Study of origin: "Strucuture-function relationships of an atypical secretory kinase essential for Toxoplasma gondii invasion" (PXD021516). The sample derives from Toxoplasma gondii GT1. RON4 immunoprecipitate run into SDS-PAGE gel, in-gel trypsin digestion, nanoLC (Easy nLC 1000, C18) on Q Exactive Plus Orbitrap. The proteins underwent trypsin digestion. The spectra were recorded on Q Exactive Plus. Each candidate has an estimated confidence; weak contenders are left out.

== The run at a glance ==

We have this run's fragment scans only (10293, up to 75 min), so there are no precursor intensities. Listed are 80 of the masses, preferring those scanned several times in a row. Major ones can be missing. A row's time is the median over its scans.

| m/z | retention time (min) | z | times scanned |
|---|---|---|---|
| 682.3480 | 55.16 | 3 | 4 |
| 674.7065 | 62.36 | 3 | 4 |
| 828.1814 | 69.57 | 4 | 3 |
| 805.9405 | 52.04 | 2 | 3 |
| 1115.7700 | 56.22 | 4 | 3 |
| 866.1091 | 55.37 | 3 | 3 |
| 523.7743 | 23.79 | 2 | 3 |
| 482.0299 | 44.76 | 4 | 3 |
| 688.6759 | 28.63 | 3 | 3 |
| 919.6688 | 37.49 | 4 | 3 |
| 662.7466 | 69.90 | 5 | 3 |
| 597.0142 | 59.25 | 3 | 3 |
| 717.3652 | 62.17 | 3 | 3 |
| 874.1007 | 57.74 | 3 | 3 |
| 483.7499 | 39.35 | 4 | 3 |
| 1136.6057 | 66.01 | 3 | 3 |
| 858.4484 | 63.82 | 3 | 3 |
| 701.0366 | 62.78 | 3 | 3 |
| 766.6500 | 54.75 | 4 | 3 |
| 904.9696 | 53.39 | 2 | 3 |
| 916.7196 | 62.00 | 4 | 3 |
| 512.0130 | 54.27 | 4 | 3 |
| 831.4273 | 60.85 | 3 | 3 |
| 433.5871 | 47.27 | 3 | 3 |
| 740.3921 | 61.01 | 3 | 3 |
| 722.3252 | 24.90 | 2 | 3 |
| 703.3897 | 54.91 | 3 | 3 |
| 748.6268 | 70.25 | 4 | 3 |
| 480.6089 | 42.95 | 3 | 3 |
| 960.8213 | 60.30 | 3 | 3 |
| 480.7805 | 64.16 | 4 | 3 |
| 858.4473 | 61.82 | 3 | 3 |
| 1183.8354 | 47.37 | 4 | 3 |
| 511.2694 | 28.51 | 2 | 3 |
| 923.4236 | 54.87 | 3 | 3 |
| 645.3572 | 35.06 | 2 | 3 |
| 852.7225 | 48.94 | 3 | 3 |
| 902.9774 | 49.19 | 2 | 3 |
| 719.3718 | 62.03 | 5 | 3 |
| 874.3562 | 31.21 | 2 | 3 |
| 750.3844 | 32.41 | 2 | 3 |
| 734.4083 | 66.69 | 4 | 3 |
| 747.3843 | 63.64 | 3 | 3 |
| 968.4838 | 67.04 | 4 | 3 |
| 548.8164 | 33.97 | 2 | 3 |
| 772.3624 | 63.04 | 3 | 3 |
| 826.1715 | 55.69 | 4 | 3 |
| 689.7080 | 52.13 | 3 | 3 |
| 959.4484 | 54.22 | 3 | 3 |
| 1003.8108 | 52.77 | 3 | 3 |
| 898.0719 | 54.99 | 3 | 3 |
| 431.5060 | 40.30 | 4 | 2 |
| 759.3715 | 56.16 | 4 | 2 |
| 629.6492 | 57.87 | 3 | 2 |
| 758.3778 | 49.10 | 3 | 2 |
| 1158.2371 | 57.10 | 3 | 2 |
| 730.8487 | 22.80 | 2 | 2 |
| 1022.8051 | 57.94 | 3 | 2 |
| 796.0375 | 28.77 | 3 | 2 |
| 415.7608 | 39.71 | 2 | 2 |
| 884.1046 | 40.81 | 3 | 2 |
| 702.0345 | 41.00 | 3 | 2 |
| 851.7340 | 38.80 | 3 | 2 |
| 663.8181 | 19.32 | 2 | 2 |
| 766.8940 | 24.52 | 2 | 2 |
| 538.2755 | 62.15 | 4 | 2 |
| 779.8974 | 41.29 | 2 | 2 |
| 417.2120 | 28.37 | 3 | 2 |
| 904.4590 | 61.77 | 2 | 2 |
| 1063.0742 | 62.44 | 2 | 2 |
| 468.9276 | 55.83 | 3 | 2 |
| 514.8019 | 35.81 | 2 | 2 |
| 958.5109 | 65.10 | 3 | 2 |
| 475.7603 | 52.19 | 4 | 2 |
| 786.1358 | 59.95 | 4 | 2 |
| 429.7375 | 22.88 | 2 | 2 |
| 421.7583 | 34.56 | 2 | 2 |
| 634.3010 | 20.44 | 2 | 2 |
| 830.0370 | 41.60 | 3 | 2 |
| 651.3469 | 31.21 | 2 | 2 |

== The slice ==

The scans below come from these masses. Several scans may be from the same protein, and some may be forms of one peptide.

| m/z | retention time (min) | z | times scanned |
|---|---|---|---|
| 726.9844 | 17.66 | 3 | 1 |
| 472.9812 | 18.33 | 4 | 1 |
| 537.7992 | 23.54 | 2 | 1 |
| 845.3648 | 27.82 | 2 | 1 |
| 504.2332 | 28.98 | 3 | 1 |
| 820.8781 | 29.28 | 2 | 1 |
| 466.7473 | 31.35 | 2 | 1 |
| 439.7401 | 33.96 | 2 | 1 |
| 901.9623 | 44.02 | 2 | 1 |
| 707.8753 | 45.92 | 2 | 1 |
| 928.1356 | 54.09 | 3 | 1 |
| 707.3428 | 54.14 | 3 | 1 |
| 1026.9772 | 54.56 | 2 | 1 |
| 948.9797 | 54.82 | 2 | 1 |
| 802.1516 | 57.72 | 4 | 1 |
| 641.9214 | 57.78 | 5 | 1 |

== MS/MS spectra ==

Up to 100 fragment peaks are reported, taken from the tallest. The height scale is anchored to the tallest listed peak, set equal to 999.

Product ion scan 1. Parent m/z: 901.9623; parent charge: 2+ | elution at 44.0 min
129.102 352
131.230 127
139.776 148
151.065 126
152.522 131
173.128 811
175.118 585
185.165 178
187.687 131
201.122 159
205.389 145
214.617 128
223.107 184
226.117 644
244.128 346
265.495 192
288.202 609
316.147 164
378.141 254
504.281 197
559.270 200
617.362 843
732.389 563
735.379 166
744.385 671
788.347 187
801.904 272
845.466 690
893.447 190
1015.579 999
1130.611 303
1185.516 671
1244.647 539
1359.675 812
Annotated peaks: 175.118 y1 | 288.202 y2 | 504.281 y4 | 617.362 y5 | 732.389 y6 | 845.466 y7 | 1015.579 y9 | 1130.611 y10 | 1244.647 y11 | 1359.675 y12 | 744.385 y13^2 | 801.904 y14^2 | 201.122 b2 | 316.147 b3 | 559.270 b5 | 788.347 b7 | 735.379 y13-H2O^2 | 173.128 a2 | 893.447 p-NH3^2 | 244.128 int(DK)
Proposed sequence: TVDKDNDGLLDLSEIR 99%
Source protein: Calcium-binding protein TgpCaBP (TGRH88_074190, A0A7J6K452)

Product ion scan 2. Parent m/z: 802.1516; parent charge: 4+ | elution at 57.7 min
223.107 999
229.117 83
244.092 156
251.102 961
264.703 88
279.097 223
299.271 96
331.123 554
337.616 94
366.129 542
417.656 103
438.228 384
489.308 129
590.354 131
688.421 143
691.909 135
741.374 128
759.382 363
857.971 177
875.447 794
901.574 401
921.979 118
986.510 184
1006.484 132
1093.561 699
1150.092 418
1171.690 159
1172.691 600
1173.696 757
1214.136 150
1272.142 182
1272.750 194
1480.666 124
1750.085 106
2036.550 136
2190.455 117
Annotated peaks: 875.447 y7 | 438.228 y7^2 | 921.979 y15^2 | 986.510 y16^2 | 1093.561 y18^2 | 1150.092 y19^2 | 1214.136 y21^2 | 251.102 b2 | 366.129 b3 | 223.107 a2 | 229.117 int(DL) | 244.092 int(ADG) | 279.097 int(YD)
Proposed sequence: SYDLNADGAIDVEELQQIIKDPHSHEIR 90%
Source protein: Calcium-binding protein TgpCaBP (TGRH88_074190, A0A7J6K452)

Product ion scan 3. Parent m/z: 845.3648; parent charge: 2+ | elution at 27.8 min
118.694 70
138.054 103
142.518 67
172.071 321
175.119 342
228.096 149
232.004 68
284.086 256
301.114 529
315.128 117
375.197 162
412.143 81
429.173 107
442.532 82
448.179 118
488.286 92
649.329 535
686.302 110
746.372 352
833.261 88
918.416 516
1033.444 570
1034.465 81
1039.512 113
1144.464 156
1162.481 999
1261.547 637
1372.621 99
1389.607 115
Annotated peaks: 175.119 y1 | 375.197 y3 | 488.286 y4 | 746.372 y6 | 918.416 y8 | 1033.444 y9 | 1162.481 y10 | 1261.547 y11 | 1389.607 y12 | 172.071 b2 | 301.114 b3 | 429.173 b4 | 1144.464 y10-H2O | 686.302 y12-H2O^2 | 284.086 b3-NH3 | 412.143 b4-NH3 | 315.128 int(GEQ)
Proposed sequence: NGEQVEDGDEELAER 99%
Source protein: Toxolysin TLN4 (TGGT1_206510, S7UUS1)

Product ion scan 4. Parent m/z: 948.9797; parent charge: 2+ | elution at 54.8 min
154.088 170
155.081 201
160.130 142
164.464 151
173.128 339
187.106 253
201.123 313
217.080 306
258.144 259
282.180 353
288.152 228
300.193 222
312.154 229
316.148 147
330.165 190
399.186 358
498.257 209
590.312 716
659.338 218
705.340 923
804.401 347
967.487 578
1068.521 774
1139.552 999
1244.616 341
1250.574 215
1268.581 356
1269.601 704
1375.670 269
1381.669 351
Annotated peaks: 590.312 y5 | 705.340 y6 | 804.401 y7 | 967.487 y8 | 1068.521 y9 | 1139.552 y10 | 1268.581 y11 | 1381.669 y12 | 187.106 b2 | 300.193 b3 | 258.144 y2-NH3 | 1250.574 y11-H2O | 282.180 b3-H2O | 498.257 b5-H2O | 173.128 int(SL-CO) | 201.123 int(SL) | 217.080 int(SE) | 288.152 int(SLS) | 312.154 int(LSE-H2O) | 316.148 int(DSL) | 330.165 int(LSE)
Proposed sequence: VSLSELEATYVDSLDQK 99%
Source protein: Calcium-binding protein TgpCaBP (TGRH88_074190, A0A7J6K452)

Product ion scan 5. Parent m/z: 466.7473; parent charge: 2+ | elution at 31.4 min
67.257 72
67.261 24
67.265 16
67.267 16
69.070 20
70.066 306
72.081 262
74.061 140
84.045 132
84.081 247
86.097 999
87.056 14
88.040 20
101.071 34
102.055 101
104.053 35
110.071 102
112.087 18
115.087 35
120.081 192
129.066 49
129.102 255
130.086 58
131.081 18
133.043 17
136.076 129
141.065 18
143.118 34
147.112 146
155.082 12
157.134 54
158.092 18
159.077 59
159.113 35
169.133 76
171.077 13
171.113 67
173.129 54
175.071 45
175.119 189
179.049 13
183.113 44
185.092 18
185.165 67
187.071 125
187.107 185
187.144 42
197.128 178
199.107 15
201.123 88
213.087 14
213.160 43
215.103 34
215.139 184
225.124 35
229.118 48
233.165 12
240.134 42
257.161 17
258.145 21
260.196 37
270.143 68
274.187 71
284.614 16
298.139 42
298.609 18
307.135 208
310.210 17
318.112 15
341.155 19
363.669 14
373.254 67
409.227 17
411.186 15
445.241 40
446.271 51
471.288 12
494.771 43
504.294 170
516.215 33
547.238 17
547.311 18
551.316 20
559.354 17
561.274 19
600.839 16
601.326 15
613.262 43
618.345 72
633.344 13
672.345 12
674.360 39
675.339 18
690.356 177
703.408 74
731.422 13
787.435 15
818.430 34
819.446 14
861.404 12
Annotated peaks: 175.119 y1 | 274.187 y2 | 373.254 y3 | 504.294 y4 | 633.344 y5 | 690.356 y6 | 158.092 y1-NH3 | 257.161 y2-NH3 | 672.345 y6-H2O | 225.124 b2-H2O | 411.186 b4-H2O | 102.055 a1 | 215.139 a2 | 318.112 int(GEM) | 72.081 immonium V | 84.045 immonium E-H2O | 86.097 immonium L/I | 104.053 immonium M | 112.087 immonium R-NH3
Proposed sequence: EIGEMVVR 99%
Source protein: Toxolysin TLN4 (TGGT1_206510, S7UUS1)

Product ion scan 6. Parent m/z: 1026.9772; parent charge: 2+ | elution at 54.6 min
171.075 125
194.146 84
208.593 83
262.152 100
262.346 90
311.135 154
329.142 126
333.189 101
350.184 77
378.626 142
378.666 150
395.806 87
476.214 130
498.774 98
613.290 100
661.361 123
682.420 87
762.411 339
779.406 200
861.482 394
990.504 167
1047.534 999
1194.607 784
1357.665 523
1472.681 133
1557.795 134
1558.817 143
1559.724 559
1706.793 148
Annotated peaks: 262.152 y2 | 333.189 y3 | 661.361 y6 | 762.411 y7 | 861.482 y8 | 990.504 y9 | 1047.534 y10 | 1194.607 y11 | 1357.665 y12 | 1472.681 y13 | 1559.724 y14 | 1706.793 y15 | 329.142 b4-H2O | 476.214 b5-H2O | 311.135 int(YF)
Proposed sequence: SATSFSDYFGEVTSQIASR 99%
Source protein: Toxolysin TLN4 (TGGT1_206510, S7UUS1)

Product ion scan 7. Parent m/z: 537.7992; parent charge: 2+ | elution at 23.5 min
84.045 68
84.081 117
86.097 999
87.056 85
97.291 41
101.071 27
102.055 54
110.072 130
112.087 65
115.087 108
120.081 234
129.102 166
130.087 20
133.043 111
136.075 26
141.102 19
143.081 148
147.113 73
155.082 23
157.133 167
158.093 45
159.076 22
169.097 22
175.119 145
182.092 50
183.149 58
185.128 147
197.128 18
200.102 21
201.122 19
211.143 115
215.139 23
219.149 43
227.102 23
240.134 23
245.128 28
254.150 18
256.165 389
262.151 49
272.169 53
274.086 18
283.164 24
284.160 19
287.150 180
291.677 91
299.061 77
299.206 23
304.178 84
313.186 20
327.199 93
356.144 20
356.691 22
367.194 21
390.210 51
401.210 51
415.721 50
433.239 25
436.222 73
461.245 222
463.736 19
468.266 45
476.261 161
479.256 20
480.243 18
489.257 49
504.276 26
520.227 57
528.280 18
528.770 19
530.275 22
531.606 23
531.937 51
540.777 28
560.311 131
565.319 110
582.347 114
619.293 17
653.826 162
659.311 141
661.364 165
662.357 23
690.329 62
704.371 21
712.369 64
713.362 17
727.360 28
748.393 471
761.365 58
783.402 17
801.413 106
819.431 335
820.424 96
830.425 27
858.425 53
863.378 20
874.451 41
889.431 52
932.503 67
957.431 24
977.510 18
Annotated peaks: 175.119 y1 | 262.151 y2 | 390.210 y3 | 461.245 y4 | 560.311 y5 | 661.364 y6 | 748.393 y7 | 819.431 y8 | 932.503 y9 | 143.081 b2 | 256.165 b3 | 327.199 b4 | 158.093 y1-NH3 | 245.128 y2-NH3 | 801.413 y8-H2O | 401.210 y8-H2O^2 | 115.087 a2 | 299.206 a4 | 157.133 int(AL-CO) | 159.076 int(AS) | 185.128 int(AL) | 200.102 int(AQ) | 201.122 int(TV) | 84.045 immonium Q-NH3 | 86.097 immonium L/I | 101.071 immonium Q | 112.087 immonium R-NH3
Proposed sequence: AALASTVAQSR 99%
Source protein: Toxolysin TLN4 (TGGT1_206510, S7UUS1)

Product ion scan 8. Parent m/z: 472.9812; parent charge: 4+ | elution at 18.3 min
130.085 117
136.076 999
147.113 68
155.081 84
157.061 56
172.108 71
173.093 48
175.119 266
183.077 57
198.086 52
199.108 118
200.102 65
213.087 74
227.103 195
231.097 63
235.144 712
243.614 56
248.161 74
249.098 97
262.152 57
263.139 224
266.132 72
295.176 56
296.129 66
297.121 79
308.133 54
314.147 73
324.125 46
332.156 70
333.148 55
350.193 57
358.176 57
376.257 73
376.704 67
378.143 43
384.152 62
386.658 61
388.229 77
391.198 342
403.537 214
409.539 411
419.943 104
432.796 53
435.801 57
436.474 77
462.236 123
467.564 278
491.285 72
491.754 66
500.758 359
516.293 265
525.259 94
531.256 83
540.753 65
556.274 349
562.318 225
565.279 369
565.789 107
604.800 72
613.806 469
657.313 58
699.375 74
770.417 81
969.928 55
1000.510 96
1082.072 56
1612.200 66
Annotated peaks: 147.113 y1 | 248.161 y2 | 376.257 y3 | 491.285 y4 | 562.318 y5 | 699.375 y6 | 350.193 y6^2 | 770.417 y7 | 1000.510 y9 | 500.758 y9^2 | 565.279 y10^2 | 613.806 y11^2 | 409.539 y11^3 | 263.139 b2 | 391.198 b3 | 462.236 b4 | 130.085 y1-NH3 | 376.704 y7-H2O^2 | 491.754 y9-H2O^2 | 556.274 y10-H2O^2 | 604.800 y11-H2O^2 | 235.144 a2 | 172.108 int(QA-CO) | 199.108 int(PE-CO) | 200.102 int(QA) | 213.087 int(ET-H2O) | 227.103 int(PE) | 231.097 int(ET) | 314.147 int(QAN) | 136.076 immonium Y
Proposed sequence: YVQANSPETEAHADKTK 99%
Source protein: Toxolysin TLN4 (TGGT1_206510, S7UUS1)

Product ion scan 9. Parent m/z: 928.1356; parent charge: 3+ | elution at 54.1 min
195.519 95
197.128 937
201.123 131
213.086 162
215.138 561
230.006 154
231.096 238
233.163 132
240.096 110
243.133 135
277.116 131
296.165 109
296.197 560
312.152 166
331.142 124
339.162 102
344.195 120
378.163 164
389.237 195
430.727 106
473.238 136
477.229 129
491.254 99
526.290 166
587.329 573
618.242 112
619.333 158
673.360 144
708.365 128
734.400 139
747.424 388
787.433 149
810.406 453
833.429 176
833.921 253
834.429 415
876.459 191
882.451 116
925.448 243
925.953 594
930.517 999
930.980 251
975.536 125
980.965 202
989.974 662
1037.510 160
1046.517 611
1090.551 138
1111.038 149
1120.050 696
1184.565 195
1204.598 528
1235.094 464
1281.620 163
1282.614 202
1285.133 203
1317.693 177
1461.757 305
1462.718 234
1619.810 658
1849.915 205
Annotated peaks: 389.237 y3 | 619.333 y5 | 747.424 y6 | 876.459 y7 | 975.536 y8 | 1090.551 y9 | 1204.598 y10 | 1317.693 y11 | 1461.757 y13 | 1619.810 y15 | 810.406 y15^2 | 1849.915 y17 | 925.448 y17^2 | 989.974 y18^2 | 1046.517 y19^2 | 1120.050 y20^2 | 1184.565 y21^2 | 1235.094 y22^2 | 215.138 b2 | 980.965 y18-H2O^2 | 1037.510 y19-H2O^2 | 1111.038 y20-H2O^2 | 197.128 b2-H2O | 296.197 b3-H2O | 526.290 b5-H2O | 673.360 b6-H2O | 201.123 int(TV) | 213.086 int(TE-H2O) | 231.096 int(TE) | 243.133 int(IE) | 277.116 int(EF) | 378.163 int(TEF) | 477.229 int(VTEF)
Proposed sequence: ITVTEFIETEGTGSLNDVEKTELEK 99%
Source protein: Calcium-binding protein TgpCaBP (TGRH88_074190, A0A7J6K452)

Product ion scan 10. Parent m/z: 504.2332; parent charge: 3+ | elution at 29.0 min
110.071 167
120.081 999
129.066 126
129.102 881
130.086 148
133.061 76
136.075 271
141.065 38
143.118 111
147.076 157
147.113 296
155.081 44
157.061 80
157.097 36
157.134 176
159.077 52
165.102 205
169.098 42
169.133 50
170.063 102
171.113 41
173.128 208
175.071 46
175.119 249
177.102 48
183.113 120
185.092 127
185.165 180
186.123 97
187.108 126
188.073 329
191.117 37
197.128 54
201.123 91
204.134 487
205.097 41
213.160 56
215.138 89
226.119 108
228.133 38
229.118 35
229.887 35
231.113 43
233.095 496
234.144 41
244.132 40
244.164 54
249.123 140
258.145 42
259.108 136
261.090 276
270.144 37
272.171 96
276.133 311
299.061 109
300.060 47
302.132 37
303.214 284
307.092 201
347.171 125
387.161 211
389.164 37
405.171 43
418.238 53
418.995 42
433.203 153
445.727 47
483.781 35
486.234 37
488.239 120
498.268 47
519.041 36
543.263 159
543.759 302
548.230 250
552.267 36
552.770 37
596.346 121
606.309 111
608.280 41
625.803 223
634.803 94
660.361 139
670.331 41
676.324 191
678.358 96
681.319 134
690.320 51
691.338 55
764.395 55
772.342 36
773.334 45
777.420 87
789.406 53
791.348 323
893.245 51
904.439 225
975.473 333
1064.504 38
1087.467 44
Annotated peaks: 147.113 y1 | 204.134 y2 | 433.203 y4 | 548.230 y5 | 676.324 y6 | 791.348 y7 | 904.439 y8 | 975.473 y9 | 488.239 y9^2 | 552.267 y10^2 | 625.803 y11^2 | 690.320 y12^2 | 261.090 b2 | 129.102 y1-H2O | 130.086 y1-NH3 | 186.123 y2-H2O | 187.108 y2-NH3 | 302.132 y3-NH3 | 773.334 y7-H2O | 543.263 y10-H2O^2 | 543.759 y10-NH3^2 | 681.319 y12-H2O^2 | 233.095 a2 | 201.123 int(ID-CO) | 229.118 int(ID) | 276.133 int(FQ) | 347.171 int(FQA) | 120.081 immonium F | 552.770 y10^2 13C
Proposed sequence: MEFQAIDKDNDGK 99%
Source protein: Calcium-binding protein TgpCaBP (TGRH88_074190, A0A7J6K452)

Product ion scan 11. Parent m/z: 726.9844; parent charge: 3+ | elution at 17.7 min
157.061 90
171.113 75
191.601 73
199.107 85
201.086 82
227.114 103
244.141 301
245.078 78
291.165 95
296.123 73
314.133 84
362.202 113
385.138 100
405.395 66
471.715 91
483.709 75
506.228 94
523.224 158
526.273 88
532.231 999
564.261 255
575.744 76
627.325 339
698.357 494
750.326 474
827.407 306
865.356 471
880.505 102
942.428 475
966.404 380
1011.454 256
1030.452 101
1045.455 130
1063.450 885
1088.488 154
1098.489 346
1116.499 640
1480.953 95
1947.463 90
Annotated peaks: 291.165 y3 | 362.202 y4 | 564.261 y6 | 750.326 y8 | 865.356 y9 | 966.404 y10 | 483.709 y10^2 | 1063.450 y11 | 532.231 y11^2 | 575.744 y12^2 | 244.141 b2 | 526.273 b5 | 627.325 b6 | 698.357 b7 | 827.407 b8 | 942.428 b9 | 471.715 b9^2 | 1116.499 b11 | 1045.455 y11-H2O | 523.224 y11-H2O^2 | 227.114 b2-NH3 | 1011.454 b10-H2O | 506.228 b10-H2O^2 | 1098.489 b11-H2O | 171.113 int(PT-CO) | 199.107 int(PT) | 201.086 int(AE) | 245.078 int(ED) | 296.123 int(PTD-H2O) | 314.133 int(PTD)
Proposed sequence: SRPNATAEDSSPTDGESDASGK 99%
Source protein: Toxolysin TLN4 (TGGT1_206510, S7UUS1)

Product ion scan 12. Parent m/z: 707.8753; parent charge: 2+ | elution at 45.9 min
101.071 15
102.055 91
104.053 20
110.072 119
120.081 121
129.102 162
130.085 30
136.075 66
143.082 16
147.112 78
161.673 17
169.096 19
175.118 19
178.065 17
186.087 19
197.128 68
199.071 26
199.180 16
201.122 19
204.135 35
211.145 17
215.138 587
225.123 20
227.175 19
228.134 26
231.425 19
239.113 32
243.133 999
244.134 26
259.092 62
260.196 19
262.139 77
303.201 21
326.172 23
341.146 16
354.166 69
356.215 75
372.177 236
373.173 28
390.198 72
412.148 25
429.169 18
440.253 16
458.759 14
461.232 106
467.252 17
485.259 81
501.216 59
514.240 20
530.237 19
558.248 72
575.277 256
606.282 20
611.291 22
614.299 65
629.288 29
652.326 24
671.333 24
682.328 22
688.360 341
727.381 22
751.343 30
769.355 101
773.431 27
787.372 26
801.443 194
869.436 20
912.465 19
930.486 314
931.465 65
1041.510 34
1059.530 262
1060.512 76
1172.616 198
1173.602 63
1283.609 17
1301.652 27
Annotated peaks: 147.112 y1 | 262.139 y2 | 390.198 y3 | 461.232 y4 | 575.277 y5 | 688.360 y6 | 801.443 y7 | 930.486 y8 | 1059.530 y9 | 1172.616 y10 | 1301.652 y11 | 243.133 b2 | 356.215 b3 | 485.259 b4 | 614.299 b5 | 727.381 b6 | 129.102 y1-H2O | 130.085 y1-NH3 | 373.173 y3-NH3 | 558.248 y5-NH3 | 671.333 y6-NH3 | 912.465 y8-H2O | 1041.510 y9-H2O | 225.123 b2-H2O | 467.252 b4-H2O | 215.138 a2 | 186.087 int(NA) | 199.180 int(IL-CO) | 227.175 int(IL) | 228.134 int(LN) | 259.092 int(EE) | 354.166 int(EIE-H2O) | 372.177 int(EIE) | 429.169 int(NAQD) | 501.216 int(EIEE) | 101.071 immonium Q | 102.055 immonium E
Proposed sequence: IEIEEILNAQDK 99%
Source protein: Calcium-binding protein TgpCaBP (TGRH88_074190, A0A7J6K452)

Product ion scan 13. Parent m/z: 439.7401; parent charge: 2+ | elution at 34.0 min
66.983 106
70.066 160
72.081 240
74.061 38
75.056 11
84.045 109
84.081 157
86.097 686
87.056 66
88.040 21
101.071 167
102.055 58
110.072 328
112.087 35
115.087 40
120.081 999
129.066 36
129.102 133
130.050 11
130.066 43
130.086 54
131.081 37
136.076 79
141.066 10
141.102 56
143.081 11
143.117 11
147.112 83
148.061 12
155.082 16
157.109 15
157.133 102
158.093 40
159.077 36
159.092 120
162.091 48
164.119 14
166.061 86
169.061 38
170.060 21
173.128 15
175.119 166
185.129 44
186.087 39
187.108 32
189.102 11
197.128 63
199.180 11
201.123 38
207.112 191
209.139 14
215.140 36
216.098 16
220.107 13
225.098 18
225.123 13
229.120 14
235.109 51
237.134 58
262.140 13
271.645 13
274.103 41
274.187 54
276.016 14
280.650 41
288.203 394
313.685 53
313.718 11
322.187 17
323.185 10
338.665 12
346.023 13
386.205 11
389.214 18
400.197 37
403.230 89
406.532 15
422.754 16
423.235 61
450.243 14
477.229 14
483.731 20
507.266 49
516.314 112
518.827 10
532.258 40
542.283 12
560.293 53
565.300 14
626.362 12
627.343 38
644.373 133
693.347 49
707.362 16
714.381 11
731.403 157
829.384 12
Annotated peaks: 175.119 y1 | 288.203 y2 | 403.230 y3 | 516.314 y4 | 644.373 y5 | 731.403 y6 | 235.109 b2 | 157.109 y1-H2O | 158.093 y1-NH3 | 386.205 y3-NH3 | 626.362 y5-H2O | 627.343 y5-NH3 | 313.685 y5-H2O^2 | 714.381 y6-NH3 | 207.112 a2 | 201.123 int(LD-CO) | 216.098 int(SQ) | 229.120 int(LD) | 84.045 immonium Q-NH3 | 86.097 immonium L/I | 88.040 immonium D | 101.071 immonium Q | 112.087 immonium R-NH3 | 120.081 immonium F
Proposed sequence: FSQLDLR 99%
Source protein: Toxolysin TLN4 (TGGT1_206510, S7UUS1)

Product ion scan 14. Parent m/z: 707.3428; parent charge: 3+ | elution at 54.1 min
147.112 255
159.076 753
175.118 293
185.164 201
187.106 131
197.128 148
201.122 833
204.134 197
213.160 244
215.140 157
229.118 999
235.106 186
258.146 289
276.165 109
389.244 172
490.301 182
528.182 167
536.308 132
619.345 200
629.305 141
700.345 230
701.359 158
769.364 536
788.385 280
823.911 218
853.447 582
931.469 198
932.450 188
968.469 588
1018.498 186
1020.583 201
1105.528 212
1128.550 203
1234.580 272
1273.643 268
Annotated peaks: 147.112 y1 | 389.244 y3 | 536.308 y4 | 1273.643 y10 | 701.359 y11^2 | 788.385 y13^2 | 823.911 y14^2 | 159.076 b2 | 258.146 b3
Proposed sequence: SAVTDASSQFEDFKAFLEK 99%
Source protein: Toxolysin TLN4 (TGGT1_206510, S7UUS1)

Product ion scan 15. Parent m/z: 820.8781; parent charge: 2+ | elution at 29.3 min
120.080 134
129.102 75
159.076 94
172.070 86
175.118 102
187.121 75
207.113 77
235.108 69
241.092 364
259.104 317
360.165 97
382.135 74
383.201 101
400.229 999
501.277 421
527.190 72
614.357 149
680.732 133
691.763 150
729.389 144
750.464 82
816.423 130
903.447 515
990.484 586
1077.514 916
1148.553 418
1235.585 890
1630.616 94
Annotated peaks: 175.118 y1 | 400.229 y3 | 501.277 y4 | 614.357 y5 | 729.389 y6 | 816.423 y7 | 903.447 y8 | 990.484 y9 | 1077.514 y10 | 1148.553 y11 | 1235.585 y12 | 172.070 b2 | 259.104 b3 | 383.201 y3-NH3 | 241.092 b3-H2O | 159.076 int(SA) | 207.113 int(SF-CO) | 235.108 int(SF) | 120.080 immonium F
Proposed sequence: GNSFSASSSSDLTPQR 99%
Source protein: Toxolysin TLN4 (TGGT1_206510, S7UUS1)

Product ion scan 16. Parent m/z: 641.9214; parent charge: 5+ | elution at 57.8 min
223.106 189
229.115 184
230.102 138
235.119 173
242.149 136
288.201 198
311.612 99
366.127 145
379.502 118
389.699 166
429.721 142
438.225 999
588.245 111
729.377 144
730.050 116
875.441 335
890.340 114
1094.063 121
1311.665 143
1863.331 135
The same neutral mass as scan 2, in a different charge state and at about the same time. The peaks in common include that scan's b3, y7 and y7^2.
Annotated peaks: 288.201 y2 | 389.699 y6^2 | 875.441 y7 | 438.225 y7^2 | 729.377 y18^3 | 366.127 b3 | 890.340 b9-NH3 | 223.106 a2 | 229.115 int(DL) | 235.119 int(PH) | 242.149 int(LQ) | 588.245 int(PHSHE)
Proposed sequence: SYDLNADGAIDVEELQQIIKDPHSHEIR 60%; else none of these 40%
Source protein: Calcium-binding protein TgpCaBP (TGRH88_074190, A0A7J6K452), if the peptide is right

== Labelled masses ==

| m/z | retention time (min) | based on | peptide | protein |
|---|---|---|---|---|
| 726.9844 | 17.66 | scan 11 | SRPNATAEDSSPTDGESDASGK | Toxolysin TLN4 (S7UUS1) |
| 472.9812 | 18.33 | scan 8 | YVQANSPETEAHADKTK | Toxolysin TLN4 (S7UUS1) |
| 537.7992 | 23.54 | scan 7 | AALASTVAQSR | Toxolysin TLN4 (S7UUS1) |
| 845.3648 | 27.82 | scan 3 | NGEQVEDGDEELAER | Toxolysin TLN4 (S7UUS1) |
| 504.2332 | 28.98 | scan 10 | MEFQAIDKDNDGK | TGRH88_074190 |
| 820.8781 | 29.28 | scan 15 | GNSFSASSSSDLTPQR | Toxolysin TLN4 (S7UUS1) |
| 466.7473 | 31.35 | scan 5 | EIGEMVVR | Toxolysin TLN4 (S7UUS1) |
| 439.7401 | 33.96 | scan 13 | FSQLDLR | Toxolysin TLN4 (S7UUS1) |
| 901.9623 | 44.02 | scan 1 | TVDKDNDGLLDLSEIR | TGRH88_074190 |
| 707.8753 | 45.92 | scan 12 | IEIEEILNAQDK | TGRH88_074190 |
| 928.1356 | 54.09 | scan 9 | ITVTEFIETEGTGSLNDVEKTELEK | TGRH88_074190 |
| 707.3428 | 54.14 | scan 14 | SAVTDASSQFEDFKAFLEK | Toxolysin TLN4 (S7UUS1) |
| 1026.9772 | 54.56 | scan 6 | SATSFSDYFGEVTSQIASR | Toxolysin TLN4 (S7UUS1) |
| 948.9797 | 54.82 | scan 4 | VSLSELEATYVDSLDQK | TGRH88_074190 |
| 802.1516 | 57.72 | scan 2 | SYDLNADGAIDVEELQQIIKDPHSHEIR | TGRH88_074190 |
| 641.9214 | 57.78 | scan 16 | SYDLNADGAIDVEELQQIIKDPHSHEIR (uncertain) | TGRH88_074190, if the peptide is right |

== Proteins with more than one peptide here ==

- Scans 1, 2, 4, 9, 10 and 12: 6 peptides of Calcium-binding protein TgpCaBP (TGRH88_074190, A0A7J6K452). These scans cover residues 120-149, 164-179, 193-204, 210-234 and 238-265 of its 335 residues. Scan 16 may belong here too.
- Scans 3, 5, 6, 7, 8, 11, 13, 14 and 15: 9 peptides of Toxolysin TLN4 (TGGT1_206510, S7UUS1). These scans cover residues 167-177, 187-201, 474-481, 486-502, 508-523, 584-605, 1099-1124 and 1302-1320 of its 2435 residues.